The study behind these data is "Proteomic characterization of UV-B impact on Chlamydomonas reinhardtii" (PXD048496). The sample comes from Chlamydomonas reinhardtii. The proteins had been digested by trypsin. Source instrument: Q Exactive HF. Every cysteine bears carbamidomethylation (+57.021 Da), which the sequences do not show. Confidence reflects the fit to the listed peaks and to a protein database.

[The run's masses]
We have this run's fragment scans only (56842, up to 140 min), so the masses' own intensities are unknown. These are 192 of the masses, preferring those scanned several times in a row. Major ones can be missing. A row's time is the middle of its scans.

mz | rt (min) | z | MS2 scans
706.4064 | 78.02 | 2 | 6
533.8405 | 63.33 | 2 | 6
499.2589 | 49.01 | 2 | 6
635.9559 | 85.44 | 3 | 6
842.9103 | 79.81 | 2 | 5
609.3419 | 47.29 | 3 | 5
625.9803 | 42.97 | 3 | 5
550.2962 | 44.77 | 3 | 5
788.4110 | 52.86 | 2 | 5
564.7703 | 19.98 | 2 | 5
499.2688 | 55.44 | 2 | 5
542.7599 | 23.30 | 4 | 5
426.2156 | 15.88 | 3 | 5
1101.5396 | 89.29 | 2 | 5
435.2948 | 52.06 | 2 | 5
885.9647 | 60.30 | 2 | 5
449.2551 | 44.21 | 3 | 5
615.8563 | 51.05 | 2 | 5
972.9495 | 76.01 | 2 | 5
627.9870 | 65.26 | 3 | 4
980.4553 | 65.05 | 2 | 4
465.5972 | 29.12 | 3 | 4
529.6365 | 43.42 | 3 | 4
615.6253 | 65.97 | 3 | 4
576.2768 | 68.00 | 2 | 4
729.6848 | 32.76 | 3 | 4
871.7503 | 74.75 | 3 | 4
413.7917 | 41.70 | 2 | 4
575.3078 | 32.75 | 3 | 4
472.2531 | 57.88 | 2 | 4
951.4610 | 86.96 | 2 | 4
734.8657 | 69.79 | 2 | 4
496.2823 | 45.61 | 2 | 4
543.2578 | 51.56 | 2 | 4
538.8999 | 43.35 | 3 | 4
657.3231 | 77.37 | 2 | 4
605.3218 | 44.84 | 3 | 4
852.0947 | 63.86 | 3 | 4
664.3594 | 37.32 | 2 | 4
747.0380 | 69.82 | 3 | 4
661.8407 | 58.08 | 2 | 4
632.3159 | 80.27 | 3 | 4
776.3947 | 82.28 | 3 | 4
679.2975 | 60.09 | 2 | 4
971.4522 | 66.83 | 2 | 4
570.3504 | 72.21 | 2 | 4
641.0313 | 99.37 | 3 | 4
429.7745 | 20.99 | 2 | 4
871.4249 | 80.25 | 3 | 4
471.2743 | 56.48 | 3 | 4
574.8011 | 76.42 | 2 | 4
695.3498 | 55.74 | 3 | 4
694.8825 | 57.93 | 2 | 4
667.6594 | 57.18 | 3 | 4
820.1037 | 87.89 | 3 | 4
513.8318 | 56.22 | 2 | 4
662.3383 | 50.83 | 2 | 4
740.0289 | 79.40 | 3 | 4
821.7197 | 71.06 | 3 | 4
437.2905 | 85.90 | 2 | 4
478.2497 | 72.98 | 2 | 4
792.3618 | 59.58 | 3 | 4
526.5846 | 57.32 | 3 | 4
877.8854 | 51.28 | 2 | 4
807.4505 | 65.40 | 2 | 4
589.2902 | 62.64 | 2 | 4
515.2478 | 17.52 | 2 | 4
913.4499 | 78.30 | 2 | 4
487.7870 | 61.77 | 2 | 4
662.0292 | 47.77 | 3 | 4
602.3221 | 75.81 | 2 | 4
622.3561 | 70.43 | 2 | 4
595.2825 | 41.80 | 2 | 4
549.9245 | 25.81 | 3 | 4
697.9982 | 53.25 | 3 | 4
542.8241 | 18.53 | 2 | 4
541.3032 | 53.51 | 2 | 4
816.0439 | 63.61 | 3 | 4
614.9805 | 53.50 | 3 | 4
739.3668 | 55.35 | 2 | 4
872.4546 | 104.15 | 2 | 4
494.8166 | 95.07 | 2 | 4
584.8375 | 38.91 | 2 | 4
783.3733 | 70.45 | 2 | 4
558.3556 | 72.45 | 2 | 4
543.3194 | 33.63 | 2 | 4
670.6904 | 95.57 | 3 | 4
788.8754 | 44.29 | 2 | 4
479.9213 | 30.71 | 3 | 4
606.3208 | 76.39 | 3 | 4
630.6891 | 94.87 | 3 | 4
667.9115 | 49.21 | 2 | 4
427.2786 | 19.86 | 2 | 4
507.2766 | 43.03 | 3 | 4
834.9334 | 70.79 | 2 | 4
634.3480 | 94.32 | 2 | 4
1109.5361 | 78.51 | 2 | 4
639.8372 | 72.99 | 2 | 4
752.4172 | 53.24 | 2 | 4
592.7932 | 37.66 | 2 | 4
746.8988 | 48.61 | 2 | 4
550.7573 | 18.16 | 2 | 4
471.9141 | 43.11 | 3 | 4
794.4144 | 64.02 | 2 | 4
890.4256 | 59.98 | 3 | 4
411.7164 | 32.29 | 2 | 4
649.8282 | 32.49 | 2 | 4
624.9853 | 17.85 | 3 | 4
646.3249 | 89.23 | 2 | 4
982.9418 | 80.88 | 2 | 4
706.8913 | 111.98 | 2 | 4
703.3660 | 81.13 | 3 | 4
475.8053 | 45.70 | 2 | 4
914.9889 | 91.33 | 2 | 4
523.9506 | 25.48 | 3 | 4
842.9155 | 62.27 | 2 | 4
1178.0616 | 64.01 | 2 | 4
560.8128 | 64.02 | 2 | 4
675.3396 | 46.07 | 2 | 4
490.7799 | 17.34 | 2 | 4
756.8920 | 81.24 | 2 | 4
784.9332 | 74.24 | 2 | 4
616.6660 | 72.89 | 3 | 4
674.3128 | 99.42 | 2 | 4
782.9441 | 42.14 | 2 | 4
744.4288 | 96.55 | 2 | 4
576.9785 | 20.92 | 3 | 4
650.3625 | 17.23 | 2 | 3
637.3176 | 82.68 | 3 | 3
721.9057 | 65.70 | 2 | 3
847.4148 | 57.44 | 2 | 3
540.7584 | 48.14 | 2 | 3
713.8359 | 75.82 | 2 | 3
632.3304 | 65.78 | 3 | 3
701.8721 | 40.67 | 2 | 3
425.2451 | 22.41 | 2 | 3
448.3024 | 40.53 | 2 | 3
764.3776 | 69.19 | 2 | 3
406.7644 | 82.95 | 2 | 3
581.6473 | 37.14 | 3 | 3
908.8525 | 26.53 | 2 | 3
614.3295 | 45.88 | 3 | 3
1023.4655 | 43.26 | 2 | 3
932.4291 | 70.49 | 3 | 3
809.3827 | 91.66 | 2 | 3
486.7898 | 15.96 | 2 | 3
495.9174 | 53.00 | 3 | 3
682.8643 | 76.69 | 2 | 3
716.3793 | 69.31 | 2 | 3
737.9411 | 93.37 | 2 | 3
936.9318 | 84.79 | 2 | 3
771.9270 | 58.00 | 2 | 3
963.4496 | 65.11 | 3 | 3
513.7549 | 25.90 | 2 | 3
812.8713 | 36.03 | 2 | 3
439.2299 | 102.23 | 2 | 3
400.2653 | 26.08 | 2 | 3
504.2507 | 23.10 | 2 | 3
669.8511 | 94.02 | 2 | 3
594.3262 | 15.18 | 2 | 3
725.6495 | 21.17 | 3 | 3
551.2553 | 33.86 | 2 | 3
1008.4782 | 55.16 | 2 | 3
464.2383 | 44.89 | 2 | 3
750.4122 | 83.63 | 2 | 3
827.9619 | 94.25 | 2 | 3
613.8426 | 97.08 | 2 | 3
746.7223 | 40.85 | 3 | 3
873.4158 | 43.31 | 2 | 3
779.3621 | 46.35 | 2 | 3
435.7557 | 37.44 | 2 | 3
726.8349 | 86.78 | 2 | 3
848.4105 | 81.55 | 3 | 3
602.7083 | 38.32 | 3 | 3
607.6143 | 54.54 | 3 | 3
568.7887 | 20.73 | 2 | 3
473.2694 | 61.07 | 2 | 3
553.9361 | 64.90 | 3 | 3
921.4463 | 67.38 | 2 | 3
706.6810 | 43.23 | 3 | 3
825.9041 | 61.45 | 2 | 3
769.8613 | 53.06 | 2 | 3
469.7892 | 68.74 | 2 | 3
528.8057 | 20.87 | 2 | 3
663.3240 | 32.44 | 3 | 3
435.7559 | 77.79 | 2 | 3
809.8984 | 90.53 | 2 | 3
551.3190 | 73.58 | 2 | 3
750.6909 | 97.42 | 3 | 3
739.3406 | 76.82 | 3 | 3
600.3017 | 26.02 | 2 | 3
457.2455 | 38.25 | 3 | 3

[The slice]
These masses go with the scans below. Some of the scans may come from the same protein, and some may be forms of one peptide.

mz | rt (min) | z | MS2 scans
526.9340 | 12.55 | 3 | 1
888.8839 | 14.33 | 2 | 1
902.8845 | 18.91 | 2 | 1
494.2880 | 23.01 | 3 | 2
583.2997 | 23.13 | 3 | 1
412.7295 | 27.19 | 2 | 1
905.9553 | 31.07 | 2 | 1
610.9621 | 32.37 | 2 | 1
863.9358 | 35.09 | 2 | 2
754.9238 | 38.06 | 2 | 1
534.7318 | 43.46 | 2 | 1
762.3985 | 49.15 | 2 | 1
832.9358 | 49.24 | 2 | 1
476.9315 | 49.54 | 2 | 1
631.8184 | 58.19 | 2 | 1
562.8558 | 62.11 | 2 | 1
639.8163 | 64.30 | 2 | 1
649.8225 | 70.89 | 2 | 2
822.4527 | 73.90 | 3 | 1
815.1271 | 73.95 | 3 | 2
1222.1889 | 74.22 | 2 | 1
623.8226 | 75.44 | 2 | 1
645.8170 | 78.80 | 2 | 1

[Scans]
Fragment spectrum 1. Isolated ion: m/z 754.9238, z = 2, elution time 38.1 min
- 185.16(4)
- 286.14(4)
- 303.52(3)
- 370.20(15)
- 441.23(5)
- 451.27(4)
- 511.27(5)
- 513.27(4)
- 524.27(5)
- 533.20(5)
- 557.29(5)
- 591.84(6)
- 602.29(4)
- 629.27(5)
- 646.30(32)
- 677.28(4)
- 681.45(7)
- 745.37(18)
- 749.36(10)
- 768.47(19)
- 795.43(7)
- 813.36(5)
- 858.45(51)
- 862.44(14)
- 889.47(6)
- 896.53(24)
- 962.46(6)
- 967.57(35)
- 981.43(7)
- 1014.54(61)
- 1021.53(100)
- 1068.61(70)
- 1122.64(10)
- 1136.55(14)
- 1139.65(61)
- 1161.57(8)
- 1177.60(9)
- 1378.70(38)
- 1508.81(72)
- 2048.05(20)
Ion assignments: 1068.61 = y10, 1139.65 = y11, 967.57 = y9, 896.53 = y8, 768.47 = y7, 370.20 = b3, 524.27 = b5-H2O, 441.23 = b4
Match: (fo)-DLLATAQSPRPALK
ID confidence: 0.30
Next best: none of these, probability 0.70
Source protein: Uncharacterized protein (CHLRE_14g616700v5, A0A2K3CXM6), if the peptide is right

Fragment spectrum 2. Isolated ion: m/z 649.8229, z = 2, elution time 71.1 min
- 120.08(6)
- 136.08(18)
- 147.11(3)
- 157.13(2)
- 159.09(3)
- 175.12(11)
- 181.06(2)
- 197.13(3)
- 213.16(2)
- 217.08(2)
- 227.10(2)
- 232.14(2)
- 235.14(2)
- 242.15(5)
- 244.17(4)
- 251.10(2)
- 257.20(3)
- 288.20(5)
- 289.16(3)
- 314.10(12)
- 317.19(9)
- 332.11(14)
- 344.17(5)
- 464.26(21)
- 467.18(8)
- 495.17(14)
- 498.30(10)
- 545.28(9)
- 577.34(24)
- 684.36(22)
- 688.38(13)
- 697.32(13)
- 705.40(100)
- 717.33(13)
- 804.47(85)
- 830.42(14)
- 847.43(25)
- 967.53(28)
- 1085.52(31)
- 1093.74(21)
Ion assignments: 705.40 = y6, 804.47 = y7, 967.53 = y8, 577.34 = y5, 464.26 = y4, 136.08 = immonium Y, 332.11 = b3, 495.17 = b4, 688.38 = y6-NH3, 314.10 = b3-H2O, 175.12 = y1, 317.19 = y3, 467.18 = a4, 120.08 = immonium F, 242.15 = internal-QL, 217.08 = b2
Match: (fo)-TSDYVQLFAAR
ID confidence: 0.90
Next best: none in contention
Source protein: Uncharacterized protein (CHLRE_08g360900v5, A8J493)

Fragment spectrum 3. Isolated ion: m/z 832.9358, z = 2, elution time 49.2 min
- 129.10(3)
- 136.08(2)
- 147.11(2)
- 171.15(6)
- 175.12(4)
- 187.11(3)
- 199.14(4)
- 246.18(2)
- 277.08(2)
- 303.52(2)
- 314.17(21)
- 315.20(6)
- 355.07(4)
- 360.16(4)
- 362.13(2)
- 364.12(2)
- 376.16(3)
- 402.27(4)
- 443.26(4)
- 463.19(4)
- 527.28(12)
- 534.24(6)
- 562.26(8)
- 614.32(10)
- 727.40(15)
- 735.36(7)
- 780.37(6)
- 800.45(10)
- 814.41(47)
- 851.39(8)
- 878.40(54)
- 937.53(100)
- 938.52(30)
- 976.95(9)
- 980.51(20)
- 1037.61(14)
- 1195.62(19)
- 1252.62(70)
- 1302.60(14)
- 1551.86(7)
Ion assignments: 1252.62 = y13, 314.17 = b3, 980.51 = y9, 1195.62 = y12, 1302.60 = b14-H2O, 527.28 = b6, 171.15 = a2, 402.27 = y4, 199.14 = b2, 129.10 = y1-H2O, 246.18 = y2, 147.11 = y1
Match: VVDVGGGTGFCTLGVVK
ID confidence: 0.99
Next best: none in contention
Source protein: MPBQ/MSBQ methyltransferase (VTE3, Q6VPQ2)

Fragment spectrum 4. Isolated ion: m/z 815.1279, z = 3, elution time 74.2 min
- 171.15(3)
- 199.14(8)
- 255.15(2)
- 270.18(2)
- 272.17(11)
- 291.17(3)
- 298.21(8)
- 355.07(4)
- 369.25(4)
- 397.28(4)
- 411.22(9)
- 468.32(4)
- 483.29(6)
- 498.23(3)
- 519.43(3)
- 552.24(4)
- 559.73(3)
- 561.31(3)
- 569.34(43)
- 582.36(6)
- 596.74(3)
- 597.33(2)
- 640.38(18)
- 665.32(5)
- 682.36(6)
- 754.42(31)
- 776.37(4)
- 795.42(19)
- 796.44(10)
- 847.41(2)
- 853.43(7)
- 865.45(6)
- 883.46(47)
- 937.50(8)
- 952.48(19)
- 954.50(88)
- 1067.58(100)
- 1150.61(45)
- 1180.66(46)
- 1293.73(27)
Ion assignments: 1067.58 = y10, 954.50 = y9, 883.46 = y8, 1180.66 = y11, 1150.61 = b12, 569.34 = y5, 754.42 = y7, 1293.73 = y12, 640.38 = y6, 272.17 = y2, 298.21 = b3, 199.14 = b2, 865.45 = y8-H2O, 582.36 = b6, 468.32 = b5, 369.25 = internal-VVVA, 397.28 = b4, 171.15 = a2, 498.23 = internal-PANTN, 270.18 = internal-VVA, 255.15 = y2-NH3
Match: VVVVANPANTNALILAENAPSIPR
ID confidence: 0.99
Next best: none in contention
Source protein: Malate dehydrogenase (CHLRE_02g145800v5, A0A2K3E3Q0)

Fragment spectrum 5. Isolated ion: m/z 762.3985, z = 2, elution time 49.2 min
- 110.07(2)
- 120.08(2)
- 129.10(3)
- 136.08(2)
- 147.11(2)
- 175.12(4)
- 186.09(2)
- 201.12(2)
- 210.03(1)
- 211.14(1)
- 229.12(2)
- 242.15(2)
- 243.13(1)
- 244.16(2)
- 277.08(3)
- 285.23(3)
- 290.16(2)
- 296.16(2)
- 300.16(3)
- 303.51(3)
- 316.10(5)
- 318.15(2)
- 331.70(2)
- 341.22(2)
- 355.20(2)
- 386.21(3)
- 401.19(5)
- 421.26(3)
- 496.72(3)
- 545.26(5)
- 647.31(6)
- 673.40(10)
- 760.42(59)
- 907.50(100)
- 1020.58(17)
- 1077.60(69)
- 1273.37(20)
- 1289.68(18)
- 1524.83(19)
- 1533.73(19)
Ion assignments: 907.50 = y8, 1077.60 = y10, 760.42 = y7, 1289.68 = y12-CH4SO, 1020.58 = y9, 673.40 = y6, 175.12 = y1, 300.16 = b3, 277.08 = internal-EM(ox), 120.08 = immonium F, 229.12 = internal-VE, 318.15 = internal-M(ox)GL, 341.22 = internal-QLV, 201.12 = internal-VE-CO, 242.15 = internal-QL
Match: AVEM(ox)GLFSSAQLVR
ID confidence: 0.99
Next best: none in contention
Source protein: Uncharacterized protein (CHLRE_09g387000v5, A8IZH9)

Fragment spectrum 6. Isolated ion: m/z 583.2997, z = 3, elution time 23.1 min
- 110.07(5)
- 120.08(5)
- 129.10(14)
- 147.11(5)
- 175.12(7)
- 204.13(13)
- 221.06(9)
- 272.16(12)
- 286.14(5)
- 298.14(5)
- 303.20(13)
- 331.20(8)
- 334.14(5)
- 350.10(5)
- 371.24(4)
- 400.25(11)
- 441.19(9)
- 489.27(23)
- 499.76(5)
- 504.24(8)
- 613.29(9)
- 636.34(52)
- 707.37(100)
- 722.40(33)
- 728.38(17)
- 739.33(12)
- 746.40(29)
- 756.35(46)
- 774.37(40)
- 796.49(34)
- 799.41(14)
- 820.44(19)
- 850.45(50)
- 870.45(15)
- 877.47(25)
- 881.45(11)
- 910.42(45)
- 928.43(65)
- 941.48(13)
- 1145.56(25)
Ion assignments: 707.37 = y7, 928.43 = b9, 636.34 = y6, 756.35 = b7-H2O, 910.42 = b9-H2O, 774.37 = b7, 877.47 = y9, 489.27 = y5, 820.44 = y8, 129.10 = y1-H2O, 303.20 = y3, 204.13 = y2, 147.11 = y1, 334.14 = internal-FGE, 298.14 = b3-H2O, 120.08 = immonium F, 286.14 = internal-GEV
Match: ESVKSENPGIAFGEVGK
ID confidence: 0.99
Next best: none in contention
Source protein: Uncharacterized protein (CHLRE_06g261450v5, A8HXE1)

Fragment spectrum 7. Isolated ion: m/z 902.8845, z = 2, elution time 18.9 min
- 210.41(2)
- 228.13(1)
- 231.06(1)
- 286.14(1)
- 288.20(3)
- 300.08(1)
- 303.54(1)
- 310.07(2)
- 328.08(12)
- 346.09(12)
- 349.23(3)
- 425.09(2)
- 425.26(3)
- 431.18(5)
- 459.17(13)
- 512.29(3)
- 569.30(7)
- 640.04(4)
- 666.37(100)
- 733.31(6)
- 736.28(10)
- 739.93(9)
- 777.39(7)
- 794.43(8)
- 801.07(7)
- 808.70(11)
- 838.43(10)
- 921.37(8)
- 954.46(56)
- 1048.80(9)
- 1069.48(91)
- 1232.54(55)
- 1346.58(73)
Ion assignments: 666.37 = y6, 1069.48 = y9, 1346.58 = y11, 954.46 = y8, 1232.54 = y10, 459.17 = b4, 328.08 = b3-H2O, 346.09 = b3, 736.28 = b6, 794.43 = y7, 431.18 = a4, 425.26 = y3, 512.29 = y4, 288.20 = y2, 228.13 = internal-LN, 231.06 = b2
Match: (fo)-DSDLNYDCQPGSHLR
ID confidence: 0.85
Next best: none of these, probability 0.15
Source protein: Uncharacterized protein (CHLRE_14g616700v5, A0A2K3CXM6)

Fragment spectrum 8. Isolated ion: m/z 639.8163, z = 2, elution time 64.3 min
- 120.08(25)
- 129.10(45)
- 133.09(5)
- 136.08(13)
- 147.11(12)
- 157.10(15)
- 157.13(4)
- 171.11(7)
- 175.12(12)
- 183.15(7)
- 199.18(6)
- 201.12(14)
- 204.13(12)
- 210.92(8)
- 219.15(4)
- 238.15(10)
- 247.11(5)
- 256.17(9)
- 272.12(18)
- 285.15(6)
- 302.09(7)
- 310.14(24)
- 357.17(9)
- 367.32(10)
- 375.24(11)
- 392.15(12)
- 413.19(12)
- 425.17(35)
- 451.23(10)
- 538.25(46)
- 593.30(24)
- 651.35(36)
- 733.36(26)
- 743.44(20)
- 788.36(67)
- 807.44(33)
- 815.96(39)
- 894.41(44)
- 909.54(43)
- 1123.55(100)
Ion assignments: 538.25 = y4, 129.10 = a2, 894.41 = y7, 651.35 = y5, 425.17 = y3, 310.14 = y2, 272.12 = b3, 157.10 = b2, 392.15 = internal-LDM(diox), 147.11 = y1, 357.17 = internal-LDQ
Match: GVDLDQLLDM(diox)K
ID confidence: 0.90
Next best: none in contention
Source protein: Uncharacterized protein (CHLRE_08g360900v5, A8J493)

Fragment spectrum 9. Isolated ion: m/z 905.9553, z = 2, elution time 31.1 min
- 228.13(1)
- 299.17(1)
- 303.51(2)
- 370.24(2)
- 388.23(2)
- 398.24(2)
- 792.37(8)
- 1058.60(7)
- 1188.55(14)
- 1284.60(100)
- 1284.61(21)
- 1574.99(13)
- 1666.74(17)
Ion assignments: 1284.60 = y12, 398.24 = b5, 370.24 = a5, 388.23 = y4, 299.17 = internal-GLQ, 228.13 = b3
Match: VAGGLQPPSIDEEEAAAR at M+1
ID confidence: 0.60
Next best: none of these, probability 0.40
Source protein: Uncharacterized protein (CHLRE_01g009950v5, A8JCZ5), if the peptide is right

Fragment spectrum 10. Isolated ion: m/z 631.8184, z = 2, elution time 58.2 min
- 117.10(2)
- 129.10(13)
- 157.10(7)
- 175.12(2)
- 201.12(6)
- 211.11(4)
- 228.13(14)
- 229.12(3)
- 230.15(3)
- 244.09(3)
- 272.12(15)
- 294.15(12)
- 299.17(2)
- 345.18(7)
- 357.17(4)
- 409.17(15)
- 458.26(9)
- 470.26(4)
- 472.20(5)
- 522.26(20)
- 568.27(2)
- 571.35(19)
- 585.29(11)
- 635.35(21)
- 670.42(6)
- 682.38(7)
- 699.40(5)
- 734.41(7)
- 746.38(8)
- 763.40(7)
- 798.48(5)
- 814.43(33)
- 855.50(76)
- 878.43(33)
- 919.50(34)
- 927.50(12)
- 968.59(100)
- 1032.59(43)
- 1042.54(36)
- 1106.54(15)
Compared with scan 8, the neutral mass is about 16.00 Da lighter. The peaks in common include that scan's b2 and b3. Moved by the same mass: scan 8's y2 to 294.15, y3 to 409.17, y4 to 522.26, y7 to 878.43.
Ion assignments: 1042.54 = y9-CH4SO, 814.43 = y7-CH4SO, 878.43 = y7, 522.26 = y4, 571.35 = y5-CH4SO, 272.12 = b3, 1106.54 = y9, 409.17 = y3, 129.10 = a2, 294.15 = y2, 458.26 = y4-CH4SO, 746.38 = y6-NH3, 345.18 = y3-CH4SO, 157.10 = b2, 763.40 = y6, 699.40 = y6-CH4SO, 472.20 = internal-DLDQ, 357.17 = internal-LDQ, 470.26 = internal-LDQL, 230.15 = y2-CH4SO
Match: GVDLDQLLDM(ox)K
ID confidence: 0.99
Next best: none in contention
Source protein: Uncharacterized protein (CHLRE_08g360900v5, A8J493)

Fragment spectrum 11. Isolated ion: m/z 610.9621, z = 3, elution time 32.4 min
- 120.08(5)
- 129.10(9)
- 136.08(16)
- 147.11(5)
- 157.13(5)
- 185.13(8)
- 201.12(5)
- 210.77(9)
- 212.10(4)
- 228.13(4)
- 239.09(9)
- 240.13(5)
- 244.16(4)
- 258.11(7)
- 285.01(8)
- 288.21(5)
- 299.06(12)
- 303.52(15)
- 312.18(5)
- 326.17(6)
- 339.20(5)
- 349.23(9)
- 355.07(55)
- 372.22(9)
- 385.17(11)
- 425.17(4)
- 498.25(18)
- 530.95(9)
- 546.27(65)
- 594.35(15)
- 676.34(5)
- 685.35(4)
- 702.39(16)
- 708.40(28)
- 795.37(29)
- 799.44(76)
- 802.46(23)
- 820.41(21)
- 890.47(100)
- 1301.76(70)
Ion assignments: -
Match: unknown

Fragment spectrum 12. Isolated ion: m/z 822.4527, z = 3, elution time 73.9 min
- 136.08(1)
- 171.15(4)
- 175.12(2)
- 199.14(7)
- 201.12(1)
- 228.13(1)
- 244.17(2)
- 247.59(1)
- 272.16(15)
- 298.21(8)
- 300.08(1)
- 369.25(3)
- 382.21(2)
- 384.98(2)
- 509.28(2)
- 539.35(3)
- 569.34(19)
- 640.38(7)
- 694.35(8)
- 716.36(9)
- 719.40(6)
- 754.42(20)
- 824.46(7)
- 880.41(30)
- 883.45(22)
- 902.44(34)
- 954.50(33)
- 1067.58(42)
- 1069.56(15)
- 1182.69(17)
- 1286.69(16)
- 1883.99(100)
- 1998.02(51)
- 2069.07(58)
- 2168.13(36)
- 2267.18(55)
Ion assignments: -
Match: unidentified

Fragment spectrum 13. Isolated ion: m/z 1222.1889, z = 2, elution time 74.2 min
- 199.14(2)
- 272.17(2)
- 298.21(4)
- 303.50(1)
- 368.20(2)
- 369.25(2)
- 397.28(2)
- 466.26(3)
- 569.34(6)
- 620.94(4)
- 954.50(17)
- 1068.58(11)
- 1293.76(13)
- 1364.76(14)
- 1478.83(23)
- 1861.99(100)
Same neutral mass as scan 4, in a different charge state and at about the same time. Recurring here: scan 4's b2, b3, b4, y2, y5, y9 and y12.
Ion assignments: 1861.99 = y18, 1478.83 = y14, 954.50 = y9, 1293.76 = y12, 569.34 = y5, 298.21 = b3, 397.28 = b4, 369.25 = internal-VVVA, 199.14 = b2, 272.17 = y2
Match: VVVVANPANTNALILAENAPSIPR
ID confidence: 0.90
Next best: none in contention
Source protein: Malate dehydrogenase (CHLRE_02g145800v5, A0A2K3E3Q0)

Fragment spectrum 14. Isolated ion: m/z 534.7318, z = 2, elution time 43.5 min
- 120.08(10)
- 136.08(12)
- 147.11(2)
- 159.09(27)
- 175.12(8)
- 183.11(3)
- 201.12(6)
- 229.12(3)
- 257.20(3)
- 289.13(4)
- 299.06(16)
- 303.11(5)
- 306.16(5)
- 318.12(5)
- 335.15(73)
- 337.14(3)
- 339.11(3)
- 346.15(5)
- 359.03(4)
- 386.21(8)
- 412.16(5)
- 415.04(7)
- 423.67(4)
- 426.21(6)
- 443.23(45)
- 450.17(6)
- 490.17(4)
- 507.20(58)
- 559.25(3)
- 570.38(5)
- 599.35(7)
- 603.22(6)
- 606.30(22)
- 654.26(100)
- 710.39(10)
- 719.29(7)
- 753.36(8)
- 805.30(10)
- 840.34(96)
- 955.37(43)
Ion assignments: 654.26 = y5, 840.34 = y6, 335.15 = y2, 507.20 = y4, 955.37 = y7, 159.09 = immonium W, 120.08 = immonium F, 175.12 = y1, 201.12 = a2, 450.17 = y3, 412.16 = y6-NH3 2+, 318.12 = y2-NH3, 490.17 = y4-NH3, 229.12 = b2
Match: LDWFGDCR
ID confidence: 0.99
Next best: none in contention
Source protein: Uncharacterized protein (CHLRE_14g616700v5, A0A2K3CXM6)

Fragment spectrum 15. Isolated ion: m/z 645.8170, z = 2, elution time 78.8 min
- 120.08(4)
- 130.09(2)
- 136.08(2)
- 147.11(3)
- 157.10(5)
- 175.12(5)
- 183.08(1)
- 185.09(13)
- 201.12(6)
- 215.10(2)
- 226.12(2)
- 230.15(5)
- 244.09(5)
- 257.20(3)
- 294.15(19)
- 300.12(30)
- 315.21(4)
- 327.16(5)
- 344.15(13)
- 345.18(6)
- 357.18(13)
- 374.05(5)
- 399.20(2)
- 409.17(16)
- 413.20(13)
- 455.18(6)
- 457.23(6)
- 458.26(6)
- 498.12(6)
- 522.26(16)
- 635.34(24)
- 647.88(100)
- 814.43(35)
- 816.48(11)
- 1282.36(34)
Relative to scan 10, the neutral mass is about 28.00 Da heavier. Recurring here: scan 10's y2, y3 and y4. Shifted by that mass: that scan's b2 to 185.09, b3 to 300.12.
Ion assignments: 814.43 = y7-CH4SO, 300.12 = b3, 635.34 = y5, 294.15 = y2, 522.26 = y4, 409.17 = y3, 344.15 = internal-DLD, 357.18 = internal-LDQ, 413.20 = b4, 185.09 = b2, 458.26 = y4-CH4SO, 345.18 = y3-CH4SO, 230.15 = y2-CH4SO, 157.10 = a2, 147.11 = y1, 130.09 = y1-NH3
Match: (fo)-GVDLDQLLDM(ox)K
ID confidence: 0.90
Next best: none in contention
Source protein: Uncharacterized protein (CHLRE_08g360900v5, A8J493)

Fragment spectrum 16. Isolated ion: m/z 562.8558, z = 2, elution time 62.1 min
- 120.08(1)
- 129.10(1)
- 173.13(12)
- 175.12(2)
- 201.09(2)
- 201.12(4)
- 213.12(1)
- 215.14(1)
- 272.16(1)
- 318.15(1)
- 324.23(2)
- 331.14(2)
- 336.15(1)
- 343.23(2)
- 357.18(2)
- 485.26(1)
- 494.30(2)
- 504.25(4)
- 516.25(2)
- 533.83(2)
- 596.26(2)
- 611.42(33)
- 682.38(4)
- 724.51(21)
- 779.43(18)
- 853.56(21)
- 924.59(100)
Ion assignments: 924.59 = y8, 611.42 = y5, 853.56 = y7, 724.51 = y6, 173.13 = a2, 201.12 = b2, 175.12 = y1, 324.23 = internal-LPL, 201.09 = internal-AE, 272.16 = b3
Match: TVAELPLIIR
ID confidence: 0.99
Next best: none in contention
Source protein: Uncharacterized protein (CHLRE_09g387000v5, A8IZH9)
Likely also present: LENFCIEPTSFTVK (3+), giving 357.18 = b3, 494.30 = y4, 504.25 = b4, 682.38 = y6, 779.43 = y7

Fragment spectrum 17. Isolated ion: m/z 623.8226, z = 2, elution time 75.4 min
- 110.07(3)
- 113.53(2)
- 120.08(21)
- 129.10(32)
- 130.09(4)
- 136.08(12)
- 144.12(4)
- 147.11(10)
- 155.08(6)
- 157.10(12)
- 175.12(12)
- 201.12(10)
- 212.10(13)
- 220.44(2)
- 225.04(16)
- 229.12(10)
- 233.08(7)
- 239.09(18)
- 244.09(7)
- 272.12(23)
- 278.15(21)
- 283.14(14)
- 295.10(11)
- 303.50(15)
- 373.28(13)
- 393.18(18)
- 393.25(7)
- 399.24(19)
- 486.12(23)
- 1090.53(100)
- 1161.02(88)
Against scan 10, this peptide measures about 15.99 Da lighter. Shared peaks include scan 10's b2 and b3. Moved by the same mass: scan 10's y2 to 278.15, y3 to 393.18, y9 to 1090.53.
Ion assignments: 1090.53 = y9, 129.10 = a2, 272.12 = b3, 278.15 = y2, 393.18 = y3, 157.10 = b2, 147.11 = y1, 130.09 = y1-NH3
Match: GVDLDQLLDMK
ID confidence: 0.99
Next best: none in contention
Source protein: Uncharacterized protein (CHLRE_08g360900v5, A8J493)

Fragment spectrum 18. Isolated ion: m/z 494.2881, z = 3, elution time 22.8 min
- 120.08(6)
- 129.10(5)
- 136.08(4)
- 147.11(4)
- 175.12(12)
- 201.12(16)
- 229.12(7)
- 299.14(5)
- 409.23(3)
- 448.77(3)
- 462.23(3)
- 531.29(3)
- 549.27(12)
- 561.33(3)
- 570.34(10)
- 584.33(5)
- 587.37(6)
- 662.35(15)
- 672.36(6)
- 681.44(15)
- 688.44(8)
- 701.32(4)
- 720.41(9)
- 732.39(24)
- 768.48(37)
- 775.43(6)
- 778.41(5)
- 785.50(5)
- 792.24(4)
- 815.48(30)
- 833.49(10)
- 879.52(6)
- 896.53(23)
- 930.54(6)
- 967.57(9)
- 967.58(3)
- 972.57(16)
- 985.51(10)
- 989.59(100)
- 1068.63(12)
Ion assignments: 768.48 = y7, 896.53 = y8, 201.12 = a2, 681.44 = y6, 1068.63 = y10, 570.34 = y11 2+, 967.57 = y9, 229.12 = b2, 129.10 = y1-H2O, 147.11 = y1, 561.33 = y11-H2O 2+, 448.77 = y8 2+
Match: DLLATAQSPRPALK
ID confidence: 0.99
Next best: none in contention
Source protein: Uncharacterized protein (CHLRE_14g616700v5, A0A2K3CXM6)

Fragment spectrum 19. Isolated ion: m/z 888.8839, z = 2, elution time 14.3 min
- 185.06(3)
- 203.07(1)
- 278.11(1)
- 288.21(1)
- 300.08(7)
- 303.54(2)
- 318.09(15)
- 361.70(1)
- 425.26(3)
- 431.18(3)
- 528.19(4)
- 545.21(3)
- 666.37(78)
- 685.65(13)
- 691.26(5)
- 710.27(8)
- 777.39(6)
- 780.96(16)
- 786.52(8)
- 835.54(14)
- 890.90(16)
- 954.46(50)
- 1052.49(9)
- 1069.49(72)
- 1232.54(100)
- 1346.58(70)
Relative to scan 7, the neutral mass is about 28.00 Da lighter. Shared peaks include that scan's y2, y3, y6, y8, y9, y10 and y11. Shifted by that mass: scan 7's b3 to 318.09, b4 to 431.18.
Ion assignments: 1232.54 = y10, 666.37 = y6, 1069.49 = y9, 1346.58 = y11, 954.46 = y8, 318.09 = b3, 300.08 = b3-H2O, 777.39 = y7-NH3, 691.26 = b6-NH3, 528.19 = b5-NH3, 545.21 = b5, 431.18 = b4, 425.26 = y3, 185.06 = b2-H2O, 203.07 = b2, 288.21 = y2, 278.11 = internal-NY
Match: DSDLNYDCQPGSHLR
ID confidence: 0.99
Next best: none in contention
Source protein: Uncharacterized protein (CHLRE_14g616700v5, A0A2K3CXM6)

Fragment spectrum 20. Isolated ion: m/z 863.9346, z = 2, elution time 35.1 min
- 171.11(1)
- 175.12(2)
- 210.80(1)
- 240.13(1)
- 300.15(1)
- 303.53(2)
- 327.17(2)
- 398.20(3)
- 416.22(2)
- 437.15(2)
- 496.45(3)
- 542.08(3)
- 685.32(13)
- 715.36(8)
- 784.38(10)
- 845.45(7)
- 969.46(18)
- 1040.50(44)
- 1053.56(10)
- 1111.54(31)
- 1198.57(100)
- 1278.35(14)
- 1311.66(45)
Ion assignments: 1198.57 = y11, 1311.66 = y12, 1040.50 = y9, 1111.54 = y10, 969.46 = y8, 685.32 = y5, 784.38 = y6, 398.20 = b5-H2O, 416.22 = b5, 175.12 = y1, 327.17 = b4-H2O, 240.13 = b3-H2O, 171.11 = b2
Match: GLSSALSAANAVCNHVR
ID confidence: 0.99
Next best: none in contention
Source protein: Malate dehydrogenase (CHLRE_02g145800v5, A0A2K3E3Q0)

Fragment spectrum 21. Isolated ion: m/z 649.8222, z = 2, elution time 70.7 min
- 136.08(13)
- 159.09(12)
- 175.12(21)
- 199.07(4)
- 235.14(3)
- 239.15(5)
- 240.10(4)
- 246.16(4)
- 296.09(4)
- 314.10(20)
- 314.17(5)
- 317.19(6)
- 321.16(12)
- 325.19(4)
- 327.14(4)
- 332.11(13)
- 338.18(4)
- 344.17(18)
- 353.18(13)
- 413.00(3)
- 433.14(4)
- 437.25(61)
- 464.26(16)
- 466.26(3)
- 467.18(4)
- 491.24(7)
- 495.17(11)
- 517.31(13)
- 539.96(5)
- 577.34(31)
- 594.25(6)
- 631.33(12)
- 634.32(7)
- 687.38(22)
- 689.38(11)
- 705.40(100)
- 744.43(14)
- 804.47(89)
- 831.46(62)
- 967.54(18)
Same precursor as scan 2 and at about the same time. Shared peaks include that scan's b4, y1, y3, y4, y5, y6, y7 and y8.
Ion assignments: 705.40 = y6, 804.47 = y7, 577.34 = y5, 175.12 = y1, 314.10 = b3-H2O, 967.54 = y8, 464.26 = y4, 332.11 = b3, 136.08 = immonium Y, 495.17 = b4, 317.19 = y3, 246.16 = y2, 467.18 = a4, 199.07 = b2-H2O
Match: (fo)-TSDYVQLFAAR
ID confidence: 0.90
Next best: none in contention
Source protein: Uncharacterized protein (CHLRE_08g360900v5, A8J493)

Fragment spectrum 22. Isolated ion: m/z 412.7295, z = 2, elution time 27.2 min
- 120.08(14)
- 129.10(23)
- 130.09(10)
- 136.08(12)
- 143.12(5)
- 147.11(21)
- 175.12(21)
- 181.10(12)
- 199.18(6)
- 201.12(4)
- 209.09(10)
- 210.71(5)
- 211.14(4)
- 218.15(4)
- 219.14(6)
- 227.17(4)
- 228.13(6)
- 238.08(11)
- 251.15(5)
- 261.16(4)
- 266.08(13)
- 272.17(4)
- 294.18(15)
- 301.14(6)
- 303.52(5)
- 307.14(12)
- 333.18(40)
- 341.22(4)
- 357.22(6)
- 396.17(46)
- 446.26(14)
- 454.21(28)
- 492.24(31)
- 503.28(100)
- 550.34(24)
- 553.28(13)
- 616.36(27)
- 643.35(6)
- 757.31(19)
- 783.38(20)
Ion assignments: 503.28 = y5, 333.18 = y3, 616.36 = y6, 129.10 = y1-H2O, 147.11 = y1, 294.18 = a3, 446.26 = y4, 181.10 = a2, 209.09 = b2, 130.09 = y1-NH3, 357.22 = y7 2+, 228.13 = internal-GLG, 341.22 = internal-LGLG, 211.14 = internal-PL
Match: (pyro)-QPLGLGEK
ID confidence: 0.99
Next best: none in contention
Source protein: Uncharacterized protein (CHLRE_14g616700v5, A0A2K3CXM6)

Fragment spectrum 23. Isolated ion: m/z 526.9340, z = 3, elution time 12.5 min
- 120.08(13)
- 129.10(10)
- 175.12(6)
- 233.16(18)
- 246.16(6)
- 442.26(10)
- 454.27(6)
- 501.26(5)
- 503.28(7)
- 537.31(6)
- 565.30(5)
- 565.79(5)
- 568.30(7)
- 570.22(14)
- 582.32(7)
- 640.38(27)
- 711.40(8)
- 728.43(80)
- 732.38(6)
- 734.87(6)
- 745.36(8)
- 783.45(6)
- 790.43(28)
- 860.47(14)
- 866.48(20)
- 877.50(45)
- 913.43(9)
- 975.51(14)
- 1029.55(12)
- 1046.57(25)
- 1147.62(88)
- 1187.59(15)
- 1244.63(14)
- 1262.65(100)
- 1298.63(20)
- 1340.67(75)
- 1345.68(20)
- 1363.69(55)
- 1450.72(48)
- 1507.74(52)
Ion assignments: 1262.65 = y11, 1147.62 = y10, 1363.69 = y12, 1507.74 = y14, 1450.72 = y13, 640.38 = y6, 1046.57 = y9, 866.48 = y8-NH3, 1345.68 = y12-H2O, 1244.63 = y11-H2O, 1029.55 = y9-NH3, 442.26 = y8 2+, 745.36 = y14-H2O 2+, 175.12 = y1, 565.30 = y10-H2O 2+
Match: AGSTDTYSRPISAPR
ID confidence: 0.99
Next best: none in contention
Source protein: MPBQ/MSBQ methyltransferase (VTE3, Q6VPQ2)

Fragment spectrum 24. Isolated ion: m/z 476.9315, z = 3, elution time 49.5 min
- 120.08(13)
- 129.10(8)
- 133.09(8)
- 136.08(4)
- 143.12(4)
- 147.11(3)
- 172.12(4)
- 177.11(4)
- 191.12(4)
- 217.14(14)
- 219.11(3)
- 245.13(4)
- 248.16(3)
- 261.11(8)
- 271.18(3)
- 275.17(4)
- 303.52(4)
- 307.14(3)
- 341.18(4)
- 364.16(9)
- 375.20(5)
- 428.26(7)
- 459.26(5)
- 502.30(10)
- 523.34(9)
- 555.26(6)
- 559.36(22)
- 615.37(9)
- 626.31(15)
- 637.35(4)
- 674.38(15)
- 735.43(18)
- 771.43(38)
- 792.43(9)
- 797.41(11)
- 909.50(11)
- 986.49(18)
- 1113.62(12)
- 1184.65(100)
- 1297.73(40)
Ion assignments: 1184.65 = y10, 1297.73 = y11, 771.43 = y7, 559.36 = y5, 674.38 = y6, 217.14 = a2, 1113.62 = y9, 245.13 = b2, 271.18 = y5-H2O 2+
Match: MLAWRPN(deam)GILTR
ID confidence: 0.95
Next best: none in contention
Source protein: Uncharacterized protein (CHLRE_14g616700v5, A0A2K3CXM6)

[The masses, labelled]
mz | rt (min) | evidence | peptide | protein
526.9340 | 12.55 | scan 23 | AGSTDTYSRPISAPR | VTE3
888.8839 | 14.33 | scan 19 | DSDLNYDCQPGSHLR | Uncharacterized protein (A0A2K3CXM6)
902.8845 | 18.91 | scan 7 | (fo)-DSDLNYDCQPGSHLR | Uncharacterized protein (A0A2K3CXM6)
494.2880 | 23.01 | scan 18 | DLLATAQSPRPALK | Uncharacterized protein (A0A2K3CXM6)
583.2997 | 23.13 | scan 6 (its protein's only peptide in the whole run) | ESVKSENPGIAFGEVGK | Uncharacterized protein (A8HXE1) (rests on one peptide)
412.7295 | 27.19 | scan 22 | (pyro)-QPLGLGEK | Uncharacterized protein (A0A2K3CXM6)
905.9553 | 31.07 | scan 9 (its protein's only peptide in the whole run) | VAGGLQPPSIDEEEAAAR at M+1 (uncertain) | Uncharacterized protein (A8JCZ5), if the peptide is right (rests on one peptide)
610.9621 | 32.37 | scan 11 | not assigned | -
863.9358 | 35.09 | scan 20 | GLSSALSAANAVCNHVR | Malate dehydrogenase (A0A2K3E3Q0)
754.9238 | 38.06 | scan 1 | (fo)-DLLATAQSPRPALK (only a guess) | Uncharacterized protein (A0A2K3CXM6), if the peptide is right
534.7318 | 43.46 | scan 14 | LDWFGDCR | Uncharacterized protein (A0A2K3CXM6)
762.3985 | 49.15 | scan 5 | AVEM(ox)GLFSSAQLVR | Uncharacterized protein (A8IZH9)
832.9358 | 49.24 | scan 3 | VVDVGGGTGFCTLGVVK | VTE3
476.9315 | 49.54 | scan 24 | MLAWRPN(deam)GILTR | Uncharacterized protein (A0A2K3CXM6)
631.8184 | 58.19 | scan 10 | GVDLDQLLDM(ox)K | Uncharacterized protein (A8J493)
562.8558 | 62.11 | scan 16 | TVAELPLIIR | Uncharacterized protein (A8IZH9)
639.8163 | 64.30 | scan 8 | GVDLDQLLDM(diox)K | Uncharacterized protein (A8J493)
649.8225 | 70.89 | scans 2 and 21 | (fo)-TSDYVQLFAAR | Uncharacterized protein (A8J493)
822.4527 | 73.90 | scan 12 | not assigned | -
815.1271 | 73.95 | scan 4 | VVVVANPANTNALILAENAPSIPR | Malate dehydrogenase (A0A2K3E3Q0)
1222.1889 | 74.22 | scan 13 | VVVVANPANTNALILAENAPSIPR | Malate dehydrogenase (A0A2K3E3Q0)
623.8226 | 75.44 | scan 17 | GVDLDQLLDMK | Uncharacterized protein (A8J493)
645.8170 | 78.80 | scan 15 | (fo)-GVDLDQLLDM(ox)K | Uncharacterized protein (A8J493)

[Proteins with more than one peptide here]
- Scans 2, 8, 10, 15, 17 and 21: 2 peptides of Uncharacterized protein (CHLRE_08g360900v5, A8J493). These scans cover residues 19-40 of its 145 residues.
- Scans 3 and 23: 2 peptides of MPBQ/MSBQ methyltransferase (VTE3, Q6VPQ2). These scans cover residues 50-64 and 113-129 of its 337 residues.
- Scans 4, 13 and 20: 2 peptides of Malate dehydrogenase (CHLRE_02g145800v5, A0A2K3E3Q0). These scans cover residues 156-179 and 265-281 of its 360 residues.
- Scans 5 and 16: 2 peptides of Uncharacterized protein (CHLRE_09g387000v5, A8IZH9). These scans cover residues 184-193 and 195-208 of its 620 residues.
- Scans 7, 14, 18, 19, 22 and 24: 5 peptides of Uncharacterized protein (CHLRE_14g616700v5, A0A2K3CXM6). These scans cover residues 70-83, 230-237, 466-477, 703-710 and 914-928 of its 964 residues. Scan 1 may belong here too.